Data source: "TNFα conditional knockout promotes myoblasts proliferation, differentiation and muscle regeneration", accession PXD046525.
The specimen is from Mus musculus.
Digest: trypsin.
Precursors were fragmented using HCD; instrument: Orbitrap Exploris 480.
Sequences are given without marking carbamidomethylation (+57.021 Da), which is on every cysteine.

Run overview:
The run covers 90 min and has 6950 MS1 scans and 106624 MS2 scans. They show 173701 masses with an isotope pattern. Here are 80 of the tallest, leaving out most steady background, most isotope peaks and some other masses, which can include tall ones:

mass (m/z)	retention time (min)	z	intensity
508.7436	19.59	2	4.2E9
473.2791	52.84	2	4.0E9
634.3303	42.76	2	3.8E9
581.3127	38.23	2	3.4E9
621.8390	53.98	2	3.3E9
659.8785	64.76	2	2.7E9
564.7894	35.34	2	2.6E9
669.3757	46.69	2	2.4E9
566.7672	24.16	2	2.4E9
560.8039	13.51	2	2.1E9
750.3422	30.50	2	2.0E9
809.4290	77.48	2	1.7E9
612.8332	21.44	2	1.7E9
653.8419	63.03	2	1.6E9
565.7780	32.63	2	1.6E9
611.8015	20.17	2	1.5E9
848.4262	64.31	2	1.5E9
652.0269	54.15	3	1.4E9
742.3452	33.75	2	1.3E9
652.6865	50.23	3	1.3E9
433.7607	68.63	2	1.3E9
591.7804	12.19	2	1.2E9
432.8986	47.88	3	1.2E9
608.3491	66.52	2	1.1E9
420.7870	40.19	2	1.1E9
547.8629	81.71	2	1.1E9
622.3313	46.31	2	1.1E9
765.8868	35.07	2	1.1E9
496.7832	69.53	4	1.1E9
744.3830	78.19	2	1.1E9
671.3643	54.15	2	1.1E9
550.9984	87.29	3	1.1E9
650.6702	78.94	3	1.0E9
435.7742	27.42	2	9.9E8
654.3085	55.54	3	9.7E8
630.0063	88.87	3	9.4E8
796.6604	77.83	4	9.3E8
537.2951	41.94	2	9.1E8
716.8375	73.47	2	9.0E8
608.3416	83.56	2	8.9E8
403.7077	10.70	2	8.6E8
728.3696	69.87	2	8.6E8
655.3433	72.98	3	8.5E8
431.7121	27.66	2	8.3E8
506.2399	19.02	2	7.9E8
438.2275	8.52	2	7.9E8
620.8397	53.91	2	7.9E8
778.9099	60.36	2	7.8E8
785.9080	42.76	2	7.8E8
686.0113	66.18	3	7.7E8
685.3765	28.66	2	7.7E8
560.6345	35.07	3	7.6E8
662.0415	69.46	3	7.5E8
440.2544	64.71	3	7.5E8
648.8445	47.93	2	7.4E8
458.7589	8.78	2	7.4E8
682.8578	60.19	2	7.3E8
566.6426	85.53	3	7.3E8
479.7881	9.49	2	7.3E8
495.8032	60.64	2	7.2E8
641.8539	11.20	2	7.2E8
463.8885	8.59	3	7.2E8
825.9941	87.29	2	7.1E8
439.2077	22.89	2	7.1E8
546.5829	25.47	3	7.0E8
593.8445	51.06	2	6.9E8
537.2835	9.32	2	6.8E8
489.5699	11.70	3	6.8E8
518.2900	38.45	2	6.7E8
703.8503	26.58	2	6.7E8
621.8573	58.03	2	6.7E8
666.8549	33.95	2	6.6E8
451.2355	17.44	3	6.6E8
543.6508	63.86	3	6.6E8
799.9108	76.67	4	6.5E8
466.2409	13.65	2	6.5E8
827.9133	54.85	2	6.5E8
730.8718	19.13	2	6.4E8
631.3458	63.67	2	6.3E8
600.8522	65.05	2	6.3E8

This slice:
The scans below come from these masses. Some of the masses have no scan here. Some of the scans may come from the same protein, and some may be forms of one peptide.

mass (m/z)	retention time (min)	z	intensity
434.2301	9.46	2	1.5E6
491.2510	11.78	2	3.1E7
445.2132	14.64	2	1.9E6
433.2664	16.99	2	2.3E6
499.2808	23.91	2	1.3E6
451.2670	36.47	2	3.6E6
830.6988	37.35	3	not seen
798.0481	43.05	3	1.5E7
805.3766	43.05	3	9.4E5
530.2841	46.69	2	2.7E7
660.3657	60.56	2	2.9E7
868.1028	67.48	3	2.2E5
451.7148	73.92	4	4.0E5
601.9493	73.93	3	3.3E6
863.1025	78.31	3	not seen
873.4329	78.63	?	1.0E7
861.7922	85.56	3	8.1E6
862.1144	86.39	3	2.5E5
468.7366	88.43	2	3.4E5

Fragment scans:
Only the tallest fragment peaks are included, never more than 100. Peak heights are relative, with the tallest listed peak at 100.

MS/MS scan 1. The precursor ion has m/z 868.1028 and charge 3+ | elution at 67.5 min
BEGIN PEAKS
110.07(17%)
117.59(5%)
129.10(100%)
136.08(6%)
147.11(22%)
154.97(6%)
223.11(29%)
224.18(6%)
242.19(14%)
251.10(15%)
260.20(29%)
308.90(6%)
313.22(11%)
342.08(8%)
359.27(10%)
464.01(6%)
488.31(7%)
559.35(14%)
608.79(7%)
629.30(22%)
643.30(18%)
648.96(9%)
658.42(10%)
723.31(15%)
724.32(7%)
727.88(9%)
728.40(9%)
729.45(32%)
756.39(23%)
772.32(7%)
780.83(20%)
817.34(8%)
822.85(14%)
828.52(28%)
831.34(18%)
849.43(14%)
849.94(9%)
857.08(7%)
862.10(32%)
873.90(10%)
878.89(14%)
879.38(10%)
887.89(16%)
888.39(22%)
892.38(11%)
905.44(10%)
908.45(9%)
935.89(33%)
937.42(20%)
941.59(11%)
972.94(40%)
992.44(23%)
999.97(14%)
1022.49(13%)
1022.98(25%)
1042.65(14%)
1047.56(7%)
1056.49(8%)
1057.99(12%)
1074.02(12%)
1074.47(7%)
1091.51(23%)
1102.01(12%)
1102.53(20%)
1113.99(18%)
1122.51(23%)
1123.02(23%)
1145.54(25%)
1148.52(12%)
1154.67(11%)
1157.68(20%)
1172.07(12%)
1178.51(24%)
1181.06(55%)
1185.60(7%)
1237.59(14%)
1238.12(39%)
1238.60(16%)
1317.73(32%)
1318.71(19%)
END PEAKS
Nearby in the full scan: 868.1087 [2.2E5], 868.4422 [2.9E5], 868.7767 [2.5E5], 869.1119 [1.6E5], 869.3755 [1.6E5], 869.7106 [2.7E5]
Proposed sequence: KLASGFGEDADGHCDTIVAVAEVIK
Chance of being right: 99%
Runners-up: none found
Peak identities:
| m/z | ion |
|---|---|
| 110.07 | Imm-H |
| 129.10 | y1-H2O |
| 147.11 | y1 |
| 224.18 | b2-H2O |
| 242.19 | b2 |
| 260.20 | y2 |
| 313.22 | b3 |
| 359.27 | y3 |
| 488.31 | y4 |
| 559.35 | y5 |
| 643.30 | b13²⁺ |
| 658.42 | y6 |
| 723.31 | b14²⁺ |
| 727.88 | y13²⁺ |
| 729.45 | y7 |
| 756.39 | y14²⁺ |
| 772.32 | b15-NH3²⁺ |
| 780.83 | b15²⁺ |
| 822.85 | b16-NH3²⁺ |
| 828.52 | y8 |
| 831.34 | b16²⁺ |
| 849.43 | y16²⁺ |
| 862.10 | p-H2O³⁺ |
| 878.89 | b17-H2O²⁺ |
| 879.38 | b17-NH3²⁺ |
| 887.89 | b17²⁺ |
| 888.39 | b17²⁺+i |
| 905.44 | b9 |
| 937.42 | b18²⁺ |
| 941.59 | y9 |
| 972.94 | b19²⁺ |
| 999.97 | y19²⁺ |
| 1022.49 | b20²⁺ |
| 1042.65 | y10 |
| 1057.99 | b21²⁺ |
| 1074.47 | b11-NH3 |
| 1091.51 | b11 |
| 1102.01 | y21²⁺ |
| 1113.99 | b22-NH3²⁺ |
| 1122.51 | b22²⁺ |
| 1145.54 | y22²⁺ |
| 1148.52 | b12 |
| 1157.68 | y11 |
| 1172.07 | b23²⁺ |
| 1181.06 | y23²⁺ |
| 1237.59 | y24²⁺ |
| 1317.73 | y12 |

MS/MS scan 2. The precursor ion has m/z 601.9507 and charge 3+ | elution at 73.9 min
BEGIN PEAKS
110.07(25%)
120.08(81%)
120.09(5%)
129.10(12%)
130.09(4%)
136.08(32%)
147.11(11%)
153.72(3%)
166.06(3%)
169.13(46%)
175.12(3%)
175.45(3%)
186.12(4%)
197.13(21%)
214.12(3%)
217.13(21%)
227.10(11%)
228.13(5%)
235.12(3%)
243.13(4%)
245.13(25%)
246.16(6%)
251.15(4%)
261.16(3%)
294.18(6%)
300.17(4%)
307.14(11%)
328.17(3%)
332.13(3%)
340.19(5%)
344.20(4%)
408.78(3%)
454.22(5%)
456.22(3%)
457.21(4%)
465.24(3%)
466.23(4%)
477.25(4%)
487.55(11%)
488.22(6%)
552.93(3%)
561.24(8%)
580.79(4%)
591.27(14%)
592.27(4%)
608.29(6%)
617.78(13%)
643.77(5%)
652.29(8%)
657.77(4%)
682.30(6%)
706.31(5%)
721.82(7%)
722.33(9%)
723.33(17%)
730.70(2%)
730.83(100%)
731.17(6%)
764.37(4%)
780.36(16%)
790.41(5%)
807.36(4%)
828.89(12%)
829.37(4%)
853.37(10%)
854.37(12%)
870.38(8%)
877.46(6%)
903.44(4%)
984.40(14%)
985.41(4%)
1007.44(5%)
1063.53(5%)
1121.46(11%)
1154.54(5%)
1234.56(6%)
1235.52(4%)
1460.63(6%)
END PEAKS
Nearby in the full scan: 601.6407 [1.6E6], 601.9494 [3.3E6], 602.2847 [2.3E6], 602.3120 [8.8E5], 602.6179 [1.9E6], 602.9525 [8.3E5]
Proposed sequence: FPVPELHMFDHFCK
Chance of being right: 99%
Runners-up: none found
Peak identities:
| m/z | ion |
|---|---|
| 110.07 | Imm-H |
| 120.08 | Imm-F |
| 129.10 | y1-H2O |
| 130.09 | y1-NH3 |
| 147.11 | y1 |
| 169.13 | internal-PV-CO |
| 197.13 | internal-PV |
| 217.13 | a2 |
| 227.10 | internal-PE |
| 243.13 | internal-EL |
| 245.13 | b2 |
| 251.15 | internal-LH |
| 294.18 | internal-PVP |
| 307.14 | y2 |
| 340.19 | internal-PEL |
| 344.20 | b3 |
| 454.22 | y3 |
| 477.25 | internal-PELH |
| 487.55 | y11³⁺ |
| 552.93 | y13³⁺ |
| 561.24 | y8²⁺ |
| 591.27 | y4 |
| 608.29 | internal-PELHM |
| 617.78 | y9²⁺ |
| 682.30 | y10²⁺ |
| 706.31 | y5 |
| 721.82 | y11-H2O²⁺ |
| 722.33 | y11-NH3²⁺ |
| 730.83 | y11²⁺ |
| 780.36 | y12²⁺ |
| 828.89 | y13²⁺ |
| 829.37 | b13²⁺ |
| 853.37 | y6 |
| 984.40 | y7 |
| 1121.46 | y8 |
| 1234.56 | y9 |
| 1460.63 | y11 |

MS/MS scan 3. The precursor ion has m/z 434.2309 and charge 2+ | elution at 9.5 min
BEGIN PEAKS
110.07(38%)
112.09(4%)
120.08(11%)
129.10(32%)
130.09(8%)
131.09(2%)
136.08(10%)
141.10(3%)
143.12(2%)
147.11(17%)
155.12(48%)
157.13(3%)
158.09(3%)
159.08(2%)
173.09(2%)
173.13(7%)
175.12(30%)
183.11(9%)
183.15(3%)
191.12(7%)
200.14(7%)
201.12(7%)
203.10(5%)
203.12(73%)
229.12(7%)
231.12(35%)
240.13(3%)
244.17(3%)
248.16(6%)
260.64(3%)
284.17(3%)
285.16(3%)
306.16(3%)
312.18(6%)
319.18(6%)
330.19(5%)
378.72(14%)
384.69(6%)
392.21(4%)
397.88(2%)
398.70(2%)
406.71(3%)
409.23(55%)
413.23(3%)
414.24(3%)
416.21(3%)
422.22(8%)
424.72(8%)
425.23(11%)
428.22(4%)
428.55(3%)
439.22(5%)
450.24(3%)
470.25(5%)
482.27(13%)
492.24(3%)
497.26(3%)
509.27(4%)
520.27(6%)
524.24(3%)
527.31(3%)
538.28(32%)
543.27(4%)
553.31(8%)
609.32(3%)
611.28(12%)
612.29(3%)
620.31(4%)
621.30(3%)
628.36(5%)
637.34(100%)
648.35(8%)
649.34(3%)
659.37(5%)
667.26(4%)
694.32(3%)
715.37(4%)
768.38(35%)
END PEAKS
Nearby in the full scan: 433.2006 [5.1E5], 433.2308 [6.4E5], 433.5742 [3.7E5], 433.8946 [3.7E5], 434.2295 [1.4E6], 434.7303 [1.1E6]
Proposed sequence: VMVEPHR
Chance of being right: 99%
Runners-up: none found
Peak identities:
| m/z | ion |
|---|---|
| 110.07 | Imm-H |
| 112.09 | Imm-R-NH3 |
| 158.09 | y1-NH3 |
| 175.12 | y1 |
| 201.12 | internal-VE-CO |
| 203.12 | a2 |
| 229.12 | internal-VE |
| 231.12 | b2 |
| 260.64 | y4-H2O²⁺ |
| 312.18 | y2 |
| 319.18 | y5²⁺ |
| 330.19 | b3 |
| 384.69 | y6²⁺ |
| 392.21 | y3-NH3 |
| 409.23 | y3 |
| 520.27 | y4-H2O |
| 538.28 | y4 |
| 620.31 | y5-NH3 |
| 637.34 | y5 |
| 768.38 | y6 |

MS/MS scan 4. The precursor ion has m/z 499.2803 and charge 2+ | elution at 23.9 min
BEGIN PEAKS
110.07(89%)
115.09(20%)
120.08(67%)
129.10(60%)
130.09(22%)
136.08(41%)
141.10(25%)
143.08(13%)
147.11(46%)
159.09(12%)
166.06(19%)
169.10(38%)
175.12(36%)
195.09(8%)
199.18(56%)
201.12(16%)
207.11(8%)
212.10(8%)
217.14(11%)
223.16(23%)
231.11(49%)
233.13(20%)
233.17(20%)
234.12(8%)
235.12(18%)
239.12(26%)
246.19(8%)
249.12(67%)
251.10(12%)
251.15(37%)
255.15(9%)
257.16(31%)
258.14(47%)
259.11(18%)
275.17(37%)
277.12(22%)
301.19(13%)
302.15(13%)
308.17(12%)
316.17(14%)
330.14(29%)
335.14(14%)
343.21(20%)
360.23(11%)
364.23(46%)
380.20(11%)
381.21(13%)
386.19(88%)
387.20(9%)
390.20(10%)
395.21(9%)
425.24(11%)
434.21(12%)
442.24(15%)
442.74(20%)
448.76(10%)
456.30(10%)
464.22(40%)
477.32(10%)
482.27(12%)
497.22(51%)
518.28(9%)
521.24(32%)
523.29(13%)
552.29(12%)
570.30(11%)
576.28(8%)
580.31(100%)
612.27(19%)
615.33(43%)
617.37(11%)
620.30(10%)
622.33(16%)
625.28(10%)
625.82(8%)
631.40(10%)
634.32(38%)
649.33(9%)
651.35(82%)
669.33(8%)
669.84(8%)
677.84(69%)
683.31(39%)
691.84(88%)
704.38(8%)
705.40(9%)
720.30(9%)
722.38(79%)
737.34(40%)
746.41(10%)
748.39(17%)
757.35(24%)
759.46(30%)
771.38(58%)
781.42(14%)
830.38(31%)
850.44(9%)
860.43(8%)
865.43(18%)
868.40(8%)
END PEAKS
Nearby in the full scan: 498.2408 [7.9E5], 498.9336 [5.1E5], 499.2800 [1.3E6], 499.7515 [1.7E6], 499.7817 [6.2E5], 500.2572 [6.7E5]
Proposed sequence: LIHIMDQK
Chance of being right: 99%
Runners-up: none found
Peak identities:
| m/z | ion |
|---|---|
| 110.07 | Imm-H |
| 129.10 | y1-H2O |
| 130.09 | y1-NH3 |
| 147.11 | y1 |
| 199.18 | a2 |
| 257.16 | y2-H2O |
| 258.14 | y2-NH3 |
| 275.17 | y2 |
| 364.23 | b3 |
| 386.19 | y6²⁺ |
| 390.20 | y3 |
| 442.74 | y7²⁺ |
| 477.32 | b4 |
| 497.22 | internal-HIMD |
| 521.24 | y4 |
| 634.32 | y5 |
| 771.38 | y6 |

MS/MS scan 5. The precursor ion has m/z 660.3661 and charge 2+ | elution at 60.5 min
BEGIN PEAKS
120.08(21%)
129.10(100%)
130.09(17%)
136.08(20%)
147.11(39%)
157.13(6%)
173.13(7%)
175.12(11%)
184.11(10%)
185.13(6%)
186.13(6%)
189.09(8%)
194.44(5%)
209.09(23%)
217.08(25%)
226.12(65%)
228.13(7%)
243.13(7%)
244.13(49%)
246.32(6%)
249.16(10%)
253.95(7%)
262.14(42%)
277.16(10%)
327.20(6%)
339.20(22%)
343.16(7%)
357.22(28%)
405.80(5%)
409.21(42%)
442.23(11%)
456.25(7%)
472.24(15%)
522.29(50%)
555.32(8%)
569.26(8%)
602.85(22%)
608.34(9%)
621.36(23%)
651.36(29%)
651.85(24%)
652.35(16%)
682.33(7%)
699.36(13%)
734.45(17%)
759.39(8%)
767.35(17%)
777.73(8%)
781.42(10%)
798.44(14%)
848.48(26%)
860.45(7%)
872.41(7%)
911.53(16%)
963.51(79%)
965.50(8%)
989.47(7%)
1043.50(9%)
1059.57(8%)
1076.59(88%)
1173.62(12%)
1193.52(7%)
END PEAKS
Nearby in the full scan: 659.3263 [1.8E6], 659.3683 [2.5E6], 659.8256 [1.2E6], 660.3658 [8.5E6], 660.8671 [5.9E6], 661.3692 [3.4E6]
Proposed sequence: DKLN[Deamidated]NLVLFDK
Chance of being right: 98%
Runners-up: none found
Peak identities:
| m/z | ion |
|---|---|
| 120.08 | Imm-F |
| 129.10 | y1-H2O |
| 130.09 | y1-NH3 |
| 147.11 | y1 |
| 226.12 | b2-H2O |
| 228.13 | internal-NL |
| 244.13 | b2 |
| 262.14 | y2 |
| 327.20 | internal-NLV |
| 339.20 | b3-H2O |
| 343.16 | internal-LN[Deamidated]N |
| 357.22 | b3 |
| 409.21 | y3 |
| 442.23 | internal-N[Deamidated]NLV |
| 456.25 | internal-LN[Deamidated]NL |
| 472.24 | b4 |
| 522.29 | y4 |
| 569.26 | b5-NH3 |
| 602.85 | y10²⁺ |
| 621.36 | y5 |
| 651.36 | p-H2O²⁺ |
| 651.85 | p-NH3²⁺ |
| 682.33 | b6-NH3 |
| 699.36 | b6 |
| 734.45 | y6 |
| 781.42 | b7-NH3 |
| 798.44 | b7 |
| 848.48 | y7 |
| 911.53 | b8 |
| 963.51 | y8 |
| 1059.57 | y9-NH3 |
| 1076.59 | y9 |
| 1173.62 | b10 |

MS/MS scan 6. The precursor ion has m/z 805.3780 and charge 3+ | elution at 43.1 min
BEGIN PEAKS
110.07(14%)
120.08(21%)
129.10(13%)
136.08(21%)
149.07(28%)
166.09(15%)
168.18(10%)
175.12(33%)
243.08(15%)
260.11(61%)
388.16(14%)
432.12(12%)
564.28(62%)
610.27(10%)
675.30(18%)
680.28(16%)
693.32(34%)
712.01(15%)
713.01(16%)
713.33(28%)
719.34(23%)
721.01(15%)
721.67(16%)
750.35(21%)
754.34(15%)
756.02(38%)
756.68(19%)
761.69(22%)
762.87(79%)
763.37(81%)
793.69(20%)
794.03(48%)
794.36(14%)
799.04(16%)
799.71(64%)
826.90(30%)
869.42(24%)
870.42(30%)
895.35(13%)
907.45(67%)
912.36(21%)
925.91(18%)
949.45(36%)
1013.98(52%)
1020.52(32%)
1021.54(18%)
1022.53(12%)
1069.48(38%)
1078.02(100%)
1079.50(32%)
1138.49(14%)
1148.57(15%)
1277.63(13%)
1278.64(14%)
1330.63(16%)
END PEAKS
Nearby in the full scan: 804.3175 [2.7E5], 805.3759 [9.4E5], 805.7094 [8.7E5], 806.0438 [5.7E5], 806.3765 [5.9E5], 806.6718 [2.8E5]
Proposed sequence: MQQENMKPQEQLTLEPYER + a sodium ion in place of a proton (+21.982 Da) (site open)
Chance of being right: 90%
Runners-up: none found
Peak identities:
| m/z | ion |
|---|---|
| 136.08 | Imm-Y |
| 175.12 | y1 |
| 243.08 | b2-NH3 |
| 260.11 | b2 |
| 388.16 | b3 |
| 564.28 | y4 |
| 675.30 | y5-H2O |
| 693.32 | y5 |
| 754.34 | b12²⁺ |
| 761.69 | y18³⁺ |
| 762.87 | y12²⁺ |
| 763.37 | y12²⁺+i |
| 799.71 | p-NH3³⁺ |
| 826.90 | y13²⁺ |
| 907.45 | y7 |
| 925.91 | b15²⁺ |
| 949.45 | y15²⁺ |
| 1013.98 | y16²⁺ |
| 1020.52 | y8 |
| 1069.48 | y17-NH3²⁺ |
| 1078.02 | y17²⁺ |

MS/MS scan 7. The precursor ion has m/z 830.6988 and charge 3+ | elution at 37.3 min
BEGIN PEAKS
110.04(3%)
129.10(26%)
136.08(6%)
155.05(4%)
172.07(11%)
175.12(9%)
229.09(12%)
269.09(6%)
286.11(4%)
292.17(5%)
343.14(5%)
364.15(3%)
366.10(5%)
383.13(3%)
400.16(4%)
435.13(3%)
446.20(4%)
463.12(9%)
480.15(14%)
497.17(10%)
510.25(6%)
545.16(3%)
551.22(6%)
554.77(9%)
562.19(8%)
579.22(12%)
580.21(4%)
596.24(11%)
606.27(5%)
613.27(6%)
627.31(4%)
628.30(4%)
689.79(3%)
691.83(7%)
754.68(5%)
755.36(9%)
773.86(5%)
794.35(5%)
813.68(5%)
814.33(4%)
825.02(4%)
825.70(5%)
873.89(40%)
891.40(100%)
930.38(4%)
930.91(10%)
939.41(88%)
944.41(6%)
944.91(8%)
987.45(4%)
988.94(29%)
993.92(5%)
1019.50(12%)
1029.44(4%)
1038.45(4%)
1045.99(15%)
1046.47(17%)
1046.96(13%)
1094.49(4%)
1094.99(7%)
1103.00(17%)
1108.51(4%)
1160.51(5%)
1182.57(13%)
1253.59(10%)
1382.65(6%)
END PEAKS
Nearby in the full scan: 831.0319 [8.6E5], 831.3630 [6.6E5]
Proposed sequence: GNNNNVMSNYEAYKPSTGAMGDR
Chance of being right: 99%
Runners-up: none found
Peak identities:
| m/z | ion |
|---|---|
| 136.08 | Imm-Y |
| 155.05 | b2-NH3 |
| 172.07 | b2 |
| 175.12 | y1 |
| 229.09 | internal-NN |
| 269.09 | b3-NH3 |
| 286.11 | b3 |
| 292.17 | internal-YK |
| 343.14 | internal-NNN |
| 364.15 | internal-YEA |
| 383.13 | b4-NH3 |
| 400.16 | b4 |
| 446.20 | y9²⁺ |
| 497.17 | b5-NH3 |
| 510.25 | y10²⁺ |
| 596.24 | b6-NH3 |
| 606.27 | y6 |
| 613.27 | b6 |
| 627.31 | y12²⁺ |
| 691.83 | y13²⁺ |
| 794.35 | y8 |
| 814.33 | b8-NH3 |
| 825.02 | p-NH3³⁺ |
| 873.89 | y16²⁺ |
| 891.40 | y9 |
| 930.91 | y17-NH3²⁺ |
| 939.41 | y17²⁺ |
| 988.94 | y18²⁺ |
| 1019.50 | y10 |
| 1045.99 | y19²⁺ |
| 1094.49 | y20-NH3²⁺ |
| 1094.99 | y20-NH3²⁺+i |
| 1103.00 | y20²⁺ |
| 1182.57 | y11 |
| 1253.59 | y12 |
| 1382.65 | y13 |

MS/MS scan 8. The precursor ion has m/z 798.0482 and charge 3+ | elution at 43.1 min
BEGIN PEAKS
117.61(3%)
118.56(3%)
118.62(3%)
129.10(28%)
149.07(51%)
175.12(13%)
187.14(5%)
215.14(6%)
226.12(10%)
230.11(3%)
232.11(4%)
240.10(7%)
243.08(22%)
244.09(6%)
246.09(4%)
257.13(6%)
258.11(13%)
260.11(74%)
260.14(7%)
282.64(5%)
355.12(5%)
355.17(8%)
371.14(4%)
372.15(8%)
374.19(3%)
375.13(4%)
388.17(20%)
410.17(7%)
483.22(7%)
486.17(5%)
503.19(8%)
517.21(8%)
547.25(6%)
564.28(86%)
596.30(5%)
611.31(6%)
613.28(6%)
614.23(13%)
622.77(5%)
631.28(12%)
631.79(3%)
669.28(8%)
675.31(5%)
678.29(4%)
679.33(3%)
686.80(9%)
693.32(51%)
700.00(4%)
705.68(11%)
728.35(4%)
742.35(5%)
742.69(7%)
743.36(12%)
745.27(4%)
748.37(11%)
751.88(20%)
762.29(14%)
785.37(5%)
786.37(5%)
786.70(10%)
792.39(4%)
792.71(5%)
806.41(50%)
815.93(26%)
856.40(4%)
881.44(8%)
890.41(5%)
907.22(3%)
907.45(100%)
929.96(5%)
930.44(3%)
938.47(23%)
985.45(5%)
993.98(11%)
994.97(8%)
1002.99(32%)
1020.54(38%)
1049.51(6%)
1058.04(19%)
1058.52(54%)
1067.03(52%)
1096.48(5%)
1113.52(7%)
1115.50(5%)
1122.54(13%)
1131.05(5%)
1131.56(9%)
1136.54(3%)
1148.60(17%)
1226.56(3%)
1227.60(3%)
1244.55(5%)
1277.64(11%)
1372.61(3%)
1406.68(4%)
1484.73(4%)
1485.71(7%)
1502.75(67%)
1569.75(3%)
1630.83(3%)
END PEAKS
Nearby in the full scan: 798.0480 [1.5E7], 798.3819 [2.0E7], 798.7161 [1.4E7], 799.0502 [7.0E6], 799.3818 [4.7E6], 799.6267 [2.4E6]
Against scan 6, the neutral mass is about 21.99 Da lighter. Recurring here: scan 6's b2, b3, y1, y4, y5, y7 and y8. Shifted by that mass, divided by the ion's charge: scan 6's y12²⁺ to 751.88, y13²⁺ to 815.93, y15²⁺ to 938.47, y16²⁺ to 1002.99, y17²⁺ to 1067.03.
Proposed sequence: MQQENMKPQEQLTLEPYER
Chance of being right: 99%
Runners-up: none found
Peak identities:
| m/z | ion |
|---|---|
| 175.12 | y1 |
| 187.14 | internal-LT-CO |
| 215.14 | internal-LT |
| 226.12 | internal-PQ |
| 230.11 | internal-QE-CO |
| 232.11 | a2 |
| 240.10 | internal-QE-H2O |
| 243.08 | b2-NH3 |
| 244.09 | internal-EN |
| 246.09 | internal-NM |
| 257.13 | internal-QQ |
| 258.11 | internal-QE |
| 260.11 | b2 |
| 260.14 | internal-MK |
| 282.64 | y4²⁺ |
| 371.14 | b3-NH3 |
| 374.19 | internal-NMK |
| 375.13 | internal-ENM |
| 388.17 | b3 |
| 483.22 | internal-PQEQ |
| 503.19 | internal-QENM |
| 517.21 | b4 |
| 547.25 | y4-NH3 |
| 564.28 | y4 |
| 614.23 | b5-NH3 |
| 622.77 | b10²⁺ |
| 675.31 | y5-H2O |
| 678.29 | b11-NH3²⁺ |
| 686.80 | b11²⁺ |
| 693.32 | y5 |
| 743.36 | y12-NH3²⁺ |
| 745.27 | b6-NH3 |
| 751.88 | y12²⁺ |
| 762.29 | b6 |
| 806.41 | y6 |
| 815.93 | y13²⁺ |
| 881.44 | y14²⁺ |
| 907.45 | y7 |
| 929.96 | y15-NH3²⁺ |
| 938.47 | y15²⁺ |
| 993.98 | y16-H2O²⁺ |
| 1002.99 | y16²⁺ |
| 1020.54 | y8 |
| 1058.52 | y17-NH3²⁺ |
| 1067.03 | y17²⁺ |
| 1115.50 | b9 |
| 1122.54 | y18-NH3²⁺ |
| 1131.05 | y18²⁺ |
| 1131.56 | y18²⁺+i |
| 1148.60 | y9 |
| 1244.55 | b10 |
| 1277.64 | y10 |
| 1372.61 | b11 |
| 1484.73 | y12-H2O |
| 1502.75 | y12 |
| 1630.83 | y13 |

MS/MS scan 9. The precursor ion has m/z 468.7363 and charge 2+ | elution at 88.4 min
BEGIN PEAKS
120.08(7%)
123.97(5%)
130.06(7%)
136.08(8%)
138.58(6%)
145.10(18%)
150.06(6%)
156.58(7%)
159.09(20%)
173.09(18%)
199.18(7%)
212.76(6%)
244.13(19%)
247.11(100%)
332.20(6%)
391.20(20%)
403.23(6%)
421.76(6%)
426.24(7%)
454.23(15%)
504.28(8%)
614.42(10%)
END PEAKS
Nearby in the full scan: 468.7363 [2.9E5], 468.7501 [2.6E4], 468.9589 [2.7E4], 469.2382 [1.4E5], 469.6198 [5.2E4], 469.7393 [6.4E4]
Proposed sequence: TAAFIWPM
Chance of being right: 99%
Runners-up: none found
Peak identities:
| m/z | ion |
|---|---|
| 120.08 | Imm-F |
| 145.10 | a2 |
| 150.06 | y1 |
| 159.09 | Imm-W |
| 173.09 | b2 |
| 244.13 | b3 |
| 247.11 | y2 |
| 332.20 | internal-AFI |
| 391.20 | b4 |
| 504.28 | b5 |

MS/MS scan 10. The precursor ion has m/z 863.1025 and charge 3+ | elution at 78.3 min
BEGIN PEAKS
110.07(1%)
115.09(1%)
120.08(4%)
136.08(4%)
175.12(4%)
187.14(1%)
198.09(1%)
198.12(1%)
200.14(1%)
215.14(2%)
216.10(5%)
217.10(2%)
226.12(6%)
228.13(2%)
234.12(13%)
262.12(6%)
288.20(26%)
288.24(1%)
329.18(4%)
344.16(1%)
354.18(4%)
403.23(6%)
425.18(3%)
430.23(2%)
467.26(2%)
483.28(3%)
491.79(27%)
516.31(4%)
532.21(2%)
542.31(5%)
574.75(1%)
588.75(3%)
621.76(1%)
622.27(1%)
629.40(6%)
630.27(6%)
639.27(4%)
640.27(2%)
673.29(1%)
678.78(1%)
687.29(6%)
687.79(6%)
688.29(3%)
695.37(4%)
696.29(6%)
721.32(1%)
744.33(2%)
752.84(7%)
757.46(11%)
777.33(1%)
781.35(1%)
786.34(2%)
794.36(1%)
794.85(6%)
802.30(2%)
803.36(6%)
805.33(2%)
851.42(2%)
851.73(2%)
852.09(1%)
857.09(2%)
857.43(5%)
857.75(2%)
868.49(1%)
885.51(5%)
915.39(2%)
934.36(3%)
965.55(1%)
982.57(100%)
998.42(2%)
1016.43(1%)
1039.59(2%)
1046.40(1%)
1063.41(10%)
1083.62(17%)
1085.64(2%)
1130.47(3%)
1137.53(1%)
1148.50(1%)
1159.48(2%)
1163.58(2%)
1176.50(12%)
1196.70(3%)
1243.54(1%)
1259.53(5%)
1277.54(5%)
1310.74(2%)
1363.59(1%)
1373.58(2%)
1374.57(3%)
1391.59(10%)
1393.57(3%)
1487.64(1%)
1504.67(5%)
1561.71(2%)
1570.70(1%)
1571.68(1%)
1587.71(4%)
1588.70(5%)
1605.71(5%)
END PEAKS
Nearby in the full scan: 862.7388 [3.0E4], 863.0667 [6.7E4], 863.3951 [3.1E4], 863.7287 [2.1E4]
Proposed sequence: NFYNEHEEITNLTPQQLIDLR
Chance of being right: 99%
Runners-up: none found
Peak identities:
| m/z | ion |
|---|---|
| 110.07 | Imm-H |
| 120.08 | Imm-F |
| 136.08 | Imm-Y |
| 175.12 | y1 |
| 187.14 | internal-IT-CO |
| 198.09 | internal-TN-H2O |
| 198.12 | internal-PQ-CO |
| 200.14 | internal-NL-CO |
| 215.14 | internal-IT |
| 216.10 | internal-TN |
| 226.12 | internal-PQ |
| 228.13 | internal-NL |
| 234.12 | a2 |
| 262.12 | b2 |
| 288.20 | y2 |
| 329.18 | internal-ITN |
| 354.18 | internal-PQQ |
| 403.23 | y3 |
| 425.18 | b3 |
| 430.23 | internal-TNLT |
| 467.26 | internal-PQQL |
| 483.28 | y8-NH3²⁺ |
| 491.79 | y8²⁺ |
| 516.31 | y4 |
| 532.21 | b8²⁺ |
| 542.31 | y9²⁺ |
| 588.75 | b9²⁺ |
| 629.40 | y5 |
| 630.27 | b10-H2O²⁺ |
| 639.27 | b10²⁺ |
| 687.29 | b11-H2O²⁺ |
| 687.79 | b11-NH3²⁺ |
| 695.37 | internal-PQQLID |
| 696.29 | b11²⁺ |
| 744.33 | b12-NH3²⁺ |
| 752.84 | b12²⁺ |
| 757.46 | y6 |
| 777.33 | a6 |
| 794.36 | b13-H2O²⁺ |
| 794.85 | b13-NH3²⁺ |
| 803.36 | b13²⁺ |
| 805.33 | b6 |
| 857.09 | p-H2O³⁺ |
| 857.43 | p-NH3³⁺ |
| 868.49 | y7-NH3 |
| 885.51 | y7 |
| 934.36 | b7 |
| 965.55 | y8-NH3 |
| 982.57 | y8 |
| 1063.41 | b8 |
| 1083.62 | y9 |
| 1148.50 | a9 |
| 1159.48 | b9-NH3 |
| 1163.58 | y19²⁺ |
| 1176.50 | b9 |
| 1196.70 | y10 |
| 1259.53 | b10-H2O |
| 1277.54 | b10 |
| 1310.74 | y11 |
| 1363.59 | a11 |
| 1373.58 | b11-H2O |
| 1374.57 | b11-NH3 |
| 1391.59 | b11 |
| 1487.64 | b12-NH3 |
| 1504.67 | b12 |
| 1587.71 | b13-H2O |
| 1588.70 | b13-NH3 |
| 1605.71 | b13 |

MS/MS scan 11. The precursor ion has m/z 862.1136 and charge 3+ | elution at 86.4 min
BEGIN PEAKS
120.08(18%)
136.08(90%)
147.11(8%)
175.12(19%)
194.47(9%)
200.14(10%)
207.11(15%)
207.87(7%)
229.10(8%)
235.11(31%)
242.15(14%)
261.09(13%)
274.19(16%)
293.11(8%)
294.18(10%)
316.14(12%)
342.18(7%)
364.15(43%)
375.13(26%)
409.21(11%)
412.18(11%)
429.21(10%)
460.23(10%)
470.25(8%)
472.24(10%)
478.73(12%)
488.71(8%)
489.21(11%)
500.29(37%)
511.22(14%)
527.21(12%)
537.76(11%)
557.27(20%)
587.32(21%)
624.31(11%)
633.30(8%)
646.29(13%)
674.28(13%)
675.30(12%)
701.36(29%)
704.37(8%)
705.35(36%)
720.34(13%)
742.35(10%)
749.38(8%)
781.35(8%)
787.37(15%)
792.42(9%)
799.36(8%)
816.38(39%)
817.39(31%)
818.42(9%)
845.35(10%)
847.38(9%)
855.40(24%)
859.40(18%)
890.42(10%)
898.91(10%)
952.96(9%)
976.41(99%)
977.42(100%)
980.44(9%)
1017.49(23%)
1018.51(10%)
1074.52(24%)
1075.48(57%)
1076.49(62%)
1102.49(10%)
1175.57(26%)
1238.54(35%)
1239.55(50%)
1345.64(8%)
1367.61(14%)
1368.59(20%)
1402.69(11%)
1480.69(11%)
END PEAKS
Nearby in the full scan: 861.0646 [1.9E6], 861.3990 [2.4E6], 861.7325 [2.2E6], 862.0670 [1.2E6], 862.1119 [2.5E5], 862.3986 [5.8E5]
Proposed sequence: MENILSGNPLLNLTGPSQPQAN[Deamidated]FK
Chance of being right: 90%
Runners-up: none found
Peak identities:
| m/z | ion |
|---|---|
| 120.08 | Imm-F |
| 147.11 | y1 |
| 261.09 | b2 |
| 294.18 | y2 |
| 375.13 | b3 |
| 409.21 | y3 |
| 537.76 | y10²⁺ |
| 705.35 | y6 |
| 816.38 | y7-NH3 |
| 818.42 | y23³⁺ |
| 859.40 | b8 |
| 1017.49 | y9 |
| 1074.52 | y10 |
| 1175.57 | y11 |
| 1402.69 | y13 |

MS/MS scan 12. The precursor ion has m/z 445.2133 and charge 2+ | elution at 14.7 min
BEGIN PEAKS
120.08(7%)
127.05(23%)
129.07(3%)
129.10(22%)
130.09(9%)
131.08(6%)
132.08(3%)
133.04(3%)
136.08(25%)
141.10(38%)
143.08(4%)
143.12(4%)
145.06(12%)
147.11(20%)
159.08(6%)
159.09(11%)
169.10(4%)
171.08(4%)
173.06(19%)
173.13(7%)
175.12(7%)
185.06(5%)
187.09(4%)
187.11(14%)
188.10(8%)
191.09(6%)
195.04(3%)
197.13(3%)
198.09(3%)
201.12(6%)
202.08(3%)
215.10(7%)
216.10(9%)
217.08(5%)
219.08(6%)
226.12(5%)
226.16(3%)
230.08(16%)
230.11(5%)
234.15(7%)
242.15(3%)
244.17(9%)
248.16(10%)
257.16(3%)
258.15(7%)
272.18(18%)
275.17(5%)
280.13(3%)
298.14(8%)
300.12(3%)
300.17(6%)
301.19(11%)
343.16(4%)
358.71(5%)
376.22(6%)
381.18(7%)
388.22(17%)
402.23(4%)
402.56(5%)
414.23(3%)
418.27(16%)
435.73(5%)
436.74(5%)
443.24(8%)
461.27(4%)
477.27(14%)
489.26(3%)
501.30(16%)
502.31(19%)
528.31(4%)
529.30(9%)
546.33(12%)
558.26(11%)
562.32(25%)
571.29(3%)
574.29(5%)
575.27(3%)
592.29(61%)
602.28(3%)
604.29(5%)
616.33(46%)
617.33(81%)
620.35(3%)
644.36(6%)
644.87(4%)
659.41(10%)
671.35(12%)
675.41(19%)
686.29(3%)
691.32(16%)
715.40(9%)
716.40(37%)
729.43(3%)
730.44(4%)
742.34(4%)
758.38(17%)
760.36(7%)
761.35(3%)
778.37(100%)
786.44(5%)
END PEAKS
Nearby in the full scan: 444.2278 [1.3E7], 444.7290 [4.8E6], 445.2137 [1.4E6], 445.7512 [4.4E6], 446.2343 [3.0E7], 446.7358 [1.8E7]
Proposed sequence: MSLDGNPR
Chance of being right: 90%
Runners-up: none found
Peak identities:
| m/z | ion |
|---|---|
| 175.12 | y1 |
| 191.09 | a2 |
| 219.08 | b2 |
| 272.18 | y2 |
| 443.24 | y4 |
| 558.26 | y5 |
| 671.35 | y6 |
| 758.38 | y7 |
Looks chimeric with: GDVDISGPK (2+), giving y1 147.11, b2 173.06, y2 244.17, y3 301.19, y4 388.22, y5 501.30, y6 616.33, y7 715.40

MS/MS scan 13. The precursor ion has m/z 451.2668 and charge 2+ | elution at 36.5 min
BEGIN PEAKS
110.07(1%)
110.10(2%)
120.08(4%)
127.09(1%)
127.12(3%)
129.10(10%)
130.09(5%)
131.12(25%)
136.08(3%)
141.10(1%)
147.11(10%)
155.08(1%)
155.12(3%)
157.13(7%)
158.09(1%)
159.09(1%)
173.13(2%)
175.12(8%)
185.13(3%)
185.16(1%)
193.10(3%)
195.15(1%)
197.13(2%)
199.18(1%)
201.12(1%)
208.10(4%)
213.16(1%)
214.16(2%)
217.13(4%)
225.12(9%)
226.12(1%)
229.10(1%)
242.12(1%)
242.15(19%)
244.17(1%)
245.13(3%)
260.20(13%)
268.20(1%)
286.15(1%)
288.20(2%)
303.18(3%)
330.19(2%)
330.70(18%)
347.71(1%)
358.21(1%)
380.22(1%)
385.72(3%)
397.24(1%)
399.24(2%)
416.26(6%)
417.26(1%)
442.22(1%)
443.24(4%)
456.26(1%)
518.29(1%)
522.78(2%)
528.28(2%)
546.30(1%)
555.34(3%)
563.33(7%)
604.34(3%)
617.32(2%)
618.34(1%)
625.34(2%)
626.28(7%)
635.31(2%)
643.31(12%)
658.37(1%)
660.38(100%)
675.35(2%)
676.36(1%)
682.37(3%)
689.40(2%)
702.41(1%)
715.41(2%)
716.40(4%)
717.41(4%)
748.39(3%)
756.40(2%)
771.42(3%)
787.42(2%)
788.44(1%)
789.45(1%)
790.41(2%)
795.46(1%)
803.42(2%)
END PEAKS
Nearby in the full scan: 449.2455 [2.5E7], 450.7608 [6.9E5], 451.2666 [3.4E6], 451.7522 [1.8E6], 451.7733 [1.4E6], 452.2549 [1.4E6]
Proposed sequence: LQPFLQR
Chance of being right: 95%
Runners-up: none found
Peak identities:
| m/z | ion |
|---|---|
| 120.08 | Imm-F |
| 158.09 | y1-NH3 |
| 175.12 | y1 |
| 214.16 | a2 |
| 217.13 | internal-PF-CO |
| 225.12 | b2-NH3 |
| 242.15 | b2 |
| 245.13 | internal-PF |
| 286.15 | y2-NH3 |
| 303.18 | y2 |
| 330.70 | y5²⁺ |
| 358.21 | internal-PFL |
| 399.24 | y3-NH3 |
| 416.26 | y3 |
| 546.30 | y4-NH3 |
| 563.33 | y4 |
| 660.38 | y5 |
| 771.42 | y6-NH3 |
| 788.44 | y6 |

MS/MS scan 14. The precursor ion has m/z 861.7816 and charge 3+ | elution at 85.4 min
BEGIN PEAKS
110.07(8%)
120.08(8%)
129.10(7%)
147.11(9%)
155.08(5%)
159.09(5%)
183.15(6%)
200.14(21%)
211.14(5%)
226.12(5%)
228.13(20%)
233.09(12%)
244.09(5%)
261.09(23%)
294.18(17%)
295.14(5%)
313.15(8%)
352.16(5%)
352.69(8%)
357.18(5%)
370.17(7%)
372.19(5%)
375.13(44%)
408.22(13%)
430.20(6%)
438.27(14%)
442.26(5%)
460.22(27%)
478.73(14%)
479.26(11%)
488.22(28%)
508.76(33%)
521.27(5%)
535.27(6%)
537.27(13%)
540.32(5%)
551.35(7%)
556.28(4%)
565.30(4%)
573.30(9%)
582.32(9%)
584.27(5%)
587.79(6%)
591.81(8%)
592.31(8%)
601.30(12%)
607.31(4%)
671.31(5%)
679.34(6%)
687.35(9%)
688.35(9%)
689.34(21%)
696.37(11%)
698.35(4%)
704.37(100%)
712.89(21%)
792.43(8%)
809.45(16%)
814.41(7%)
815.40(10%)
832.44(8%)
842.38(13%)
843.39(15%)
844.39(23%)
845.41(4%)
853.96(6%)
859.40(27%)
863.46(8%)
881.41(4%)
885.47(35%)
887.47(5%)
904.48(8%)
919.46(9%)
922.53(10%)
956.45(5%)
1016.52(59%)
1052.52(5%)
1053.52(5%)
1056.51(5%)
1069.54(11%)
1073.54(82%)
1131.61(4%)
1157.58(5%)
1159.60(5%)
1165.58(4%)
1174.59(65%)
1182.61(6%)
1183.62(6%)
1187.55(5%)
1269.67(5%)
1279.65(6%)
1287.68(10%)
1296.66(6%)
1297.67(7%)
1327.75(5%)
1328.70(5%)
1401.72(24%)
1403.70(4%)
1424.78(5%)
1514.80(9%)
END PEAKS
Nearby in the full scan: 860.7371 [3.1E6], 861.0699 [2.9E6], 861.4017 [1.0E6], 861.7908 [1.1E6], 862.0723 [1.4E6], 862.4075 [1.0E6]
Compared with scan 11, this peptide measures about 1.00 Da lighter. Shared peaks include that scan's b2, b3, b8, y1 and y2. Shifted by that mass, divided by the ion's charge: that scan's y3 to 408.22, y9 to 1016.52, y10 to 1073.54, y10²⁺ to 537.27, y11 to 1174.59.
Proposed sequence: MENILSGNPLLNLTGPSQPQANFK
Chance of being right: 99%
Runners-up: none found
Peak identities:
| m/z | ion |
|---|---|
| 120.08 | Imm-F |
| 129.10 | y1-H2O |
| 147.11 | y1 |
| 155.08 | internal-GP |
| 183.15 | internal-PL-CO |
| 200.14 | internal-NI-CO |
| 211.14 | internal-PL |
| 226.12 | internal-QP |
| 228.13 | internal-NI |
| 233.09 | a2 |
| 244.09 | internal-EN |
| 261.09 | b2 |
| 294.18 | y2 |
| 295.14 | internal-PSQ-H2O |
| 313.15 | internal-PSQ |
| 352.69 | y6²⁺ |
| 357.18 | internal-ENI |
| 370.17 | internal-GPSQ |
| 372.19 | internal-LSGN |
| 375.13 | b3 |
| 408.22 | y3 |
| 438.27 | internal-NPLL |
| 460.22 | a4 |
| 479.26 | y4 |
| 488.22 | b4 |
| 508.76 | y9²⁺ |
| 537.27 | y10²⁺ |
| 551.35 | internal-PLLNL |
| 573.30 | a5 |
| 584.27 | b5-NH3 |
| 587.79 | y11²⁺ |
| 601.30 | b5 |
| 671.31 | b6-NH3 |
| 687.35 | y6-NH3 |
| 704.37 | y6 |
| 815.40 | y7-NH3 |
| 832.44 | y7 |
| 842.38 | b8-NH3 |
| 853.96 | y16-H2O²⁺ |
| 859.40 | b8 |
| 919.46 | y8 |
| 956.45 | b9 |
| 1016.52 | y9 |
| 1052.52 | b10-NH3 |
| 1053.52 | b10-NH3+i |
| 1056.51 | y10-NH3 |
| 1069.54 | b10 |
| 1073.54 | y10 |
| 1174.59 | y11 |
| 1182.61 | b11 |
| 1183.62 | b11+i |
| 1269.67 | y12-H2O |
| 1296.66 | b12 |
| 1297.67 | b12+i |
| 1401.72 | y13 |
| 1514.80 | y14 |

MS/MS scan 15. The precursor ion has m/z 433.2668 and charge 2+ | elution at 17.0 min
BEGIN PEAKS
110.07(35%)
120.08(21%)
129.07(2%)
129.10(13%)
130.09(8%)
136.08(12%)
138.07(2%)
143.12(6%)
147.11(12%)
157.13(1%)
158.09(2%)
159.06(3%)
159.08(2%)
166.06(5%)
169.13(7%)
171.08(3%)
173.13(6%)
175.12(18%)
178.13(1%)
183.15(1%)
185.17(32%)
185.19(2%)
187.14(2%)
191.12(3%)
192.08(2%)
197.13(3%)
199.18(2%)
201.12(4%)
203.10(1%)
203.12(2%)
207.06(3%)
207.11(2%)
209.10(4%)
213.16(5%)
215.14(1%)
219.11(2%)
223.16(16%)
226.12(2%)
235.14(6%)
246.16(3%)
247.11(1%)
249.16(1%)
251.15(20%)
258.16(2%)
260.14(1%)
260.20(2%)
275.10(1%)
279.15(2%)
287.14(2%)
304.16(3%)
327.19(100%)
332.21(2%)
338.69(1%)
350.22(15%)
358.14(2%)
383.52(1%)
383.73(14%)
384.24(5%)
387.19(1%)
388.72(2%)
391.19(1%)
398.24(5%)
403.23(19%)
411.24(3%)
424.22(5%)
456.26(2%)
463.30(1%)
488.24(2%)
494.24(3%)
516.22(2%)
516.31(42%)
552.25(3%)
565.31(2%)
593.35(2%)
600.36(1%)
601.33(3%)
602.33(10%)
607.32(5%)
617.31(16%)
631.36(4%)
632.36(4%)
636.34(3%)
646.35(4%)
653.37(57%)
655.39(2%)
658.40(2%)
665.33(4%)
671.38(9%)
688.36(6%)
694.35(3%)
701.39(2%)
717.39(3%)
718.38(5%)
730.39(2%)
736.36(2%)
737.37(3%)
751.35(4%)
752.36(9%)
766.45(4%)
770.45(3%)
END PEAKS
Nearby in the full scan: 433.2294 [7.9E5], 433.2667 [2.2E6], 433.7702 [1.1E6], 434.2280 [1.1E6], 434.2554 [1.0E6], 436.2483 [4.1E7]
Proposed sequence: VIHLVER
Chance of being right: 99%
Runners-up: none found
Peak identities:
| m/z | ion |
|---|---|
| 110.07 | Imm-H |
| 158.09 | y1-NH3 |
| 175.12 | y1 |
| 185.17 | a2 |
| 213.16 | b2 |
| 223.16 | internal-IH-CO |
| 251.15 | internal-IH |
| 287.14 | y2-NH3 |
| 304.16 | y2 |
| 327.19 | y5²⁺ |
| 332.21 | b3-H2O |
| 350.22 | b3 |
| 383.73 | y6²⁺ |
| 403.23 | y3 |
| 516.31 | y4 |
| 636.34 | y5-NH3 |
| 653.37 | y5 |
| 766.45 | y6 |

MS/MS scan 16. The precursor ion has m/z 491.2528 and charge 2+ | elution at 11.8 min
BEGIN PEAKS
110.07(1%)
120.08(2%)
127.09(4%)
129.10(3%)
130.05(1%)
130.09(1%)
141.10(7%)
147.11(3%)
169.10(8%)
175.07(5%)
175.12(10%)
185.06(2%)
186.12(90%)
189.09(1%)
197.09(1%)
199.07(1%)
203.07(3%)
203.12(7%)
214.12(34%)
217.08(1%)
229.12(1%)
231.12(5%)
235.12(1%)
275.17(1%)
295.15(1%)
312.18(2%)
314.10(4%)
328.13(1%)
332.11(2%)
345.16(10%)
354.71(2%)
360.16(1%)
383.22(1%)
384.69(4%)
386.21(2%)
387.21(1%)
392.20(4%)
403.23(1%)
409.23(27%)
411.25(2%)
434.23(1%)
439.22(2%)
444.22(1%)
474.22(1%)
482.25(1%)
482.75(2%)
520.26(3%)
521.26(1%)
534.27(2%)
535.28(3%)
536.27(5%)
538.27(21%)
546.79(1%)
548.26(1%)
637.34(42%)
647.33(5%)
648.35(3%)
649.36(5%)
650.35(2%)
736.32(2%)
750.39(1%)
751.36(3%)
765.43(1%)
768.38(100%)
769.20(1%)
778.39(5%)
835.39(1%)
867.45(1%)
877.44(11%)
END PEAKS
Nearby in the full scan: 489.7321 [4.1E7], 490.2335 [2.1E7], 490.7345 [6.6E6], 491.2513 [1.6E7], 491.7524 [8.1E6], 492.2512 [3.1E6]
Relative to scan 3, this peptide measures about 114.04 Da heavier. Shared peaks include scan 3's y1, y2, y3, y4, y5, y6 and y6²⁺. Shifted by that mass: scan 3's b2 to 345.16 (b3 here), b3 to 444.22 (b4 here).
Proposed sequence: NVMVEPHR
Chance of being right: 99%
Runners-up: none found
Peak identities:
| m/z | ion |
|---|---|
| 110.07 | Imm-H |
| 175.12 | y1 |
| 186.12 | a2 |
| 197.09 | b2-NH3 |
| 203.12 | internal-VM-CO |
| 214.12 | b2 |
| 229.12 | internal-VE |
| 231.12 | internal-VM |
| 235.12 | internal-PH |
| 295.15 | y2-NH3 |
| 312.18 | y2 |
| 328.13 | b3-NH3 |
| 345.16 | b3 |
| 360.16 | internal-MVE |
| 384.69 | y6²⁺ |
| 392.20 | y3-NH3 |
| 409.23 | y3 |
| 434.23 | y7²⁺ |
| 444.22 | b4 |
| 520.26 | y4-H2O |
| 538.27 | y4 |
| 637.34 | y5 |
| 751.36 | y6-NH3 |
| 768.38 | y6 |
| 867.45 | y7 |

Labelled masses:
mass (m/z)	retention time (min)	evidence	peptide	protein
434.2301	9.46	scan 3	VMVEPHR	Fbl
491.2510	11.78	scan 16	NVMVEPHR	Fbl
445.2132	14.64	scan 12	MSLDGNPR	Spats2l
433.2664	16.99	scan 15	VIHLVER	Bag6
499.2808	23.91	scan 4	LIHIMDQK	Ddx42
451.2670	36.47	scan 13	LQPFLQR	Bag6
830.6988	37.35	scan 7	GNNNNVMSNYEAYKPSTGAMGDR	Ddx42
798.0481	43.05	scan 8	MQQENMKPQEQLTLEPYER	Fbl
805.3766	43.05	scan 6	MQQENMKPQEQLTLEPYER with a sodium ion in place of a proton (+21.982 Da) (unlocalised)	Fbl
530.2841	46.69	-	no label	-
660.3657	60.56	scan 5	DKLN[Deamidated]NLVLFDK	Rps25
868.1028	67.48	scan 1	KLASGFGEDADGHCDTIVAVAEVIK	Exoc3
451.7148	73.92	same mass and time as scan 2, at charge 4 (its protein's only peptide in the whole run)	FPVPELHMFDHFCK	Znf592 (rests on one peptide)
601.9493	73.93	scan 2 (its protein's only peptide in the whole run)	FPVPELHMFDHFCK	Znf592 (rests on one peptide)
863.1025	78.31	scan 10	NFYNEHEEITNLTPQQLIDLR	Ddx42
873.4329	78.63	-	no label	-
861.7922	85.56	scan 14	MENILSGNPLLNLTGPSQPQANFK	Cwc15
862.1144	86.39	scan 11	MENILSGNPLLNLTGPSQPQAN[Deamidated]FK	Cwc15
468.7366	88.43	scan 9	TAAFIWPM	Ddx42

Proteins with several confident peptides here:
- Scans 3, 6, 8 and 16: 3 peptides of rRNA 2'-O-methyltransferase fibrillarin (Fbl, P35550). These scans cover residues 91-98 and 292-310 of its 327 residues.
- Scans 4, 7, 9 and 10: 4 peptides of ATP-dependent RNA helicase DDX42 (Ddx42, Q810A7). These scans cover residues 216-236, 304-319 and 674-696 of its 929 residues.
- Scans 13 and 15: 2 peptides of Large proline-rich protein BAG6 (Bag6, Q9Z1R2). These scans cover residues 81-87 and 291-297 of its 1154 residues.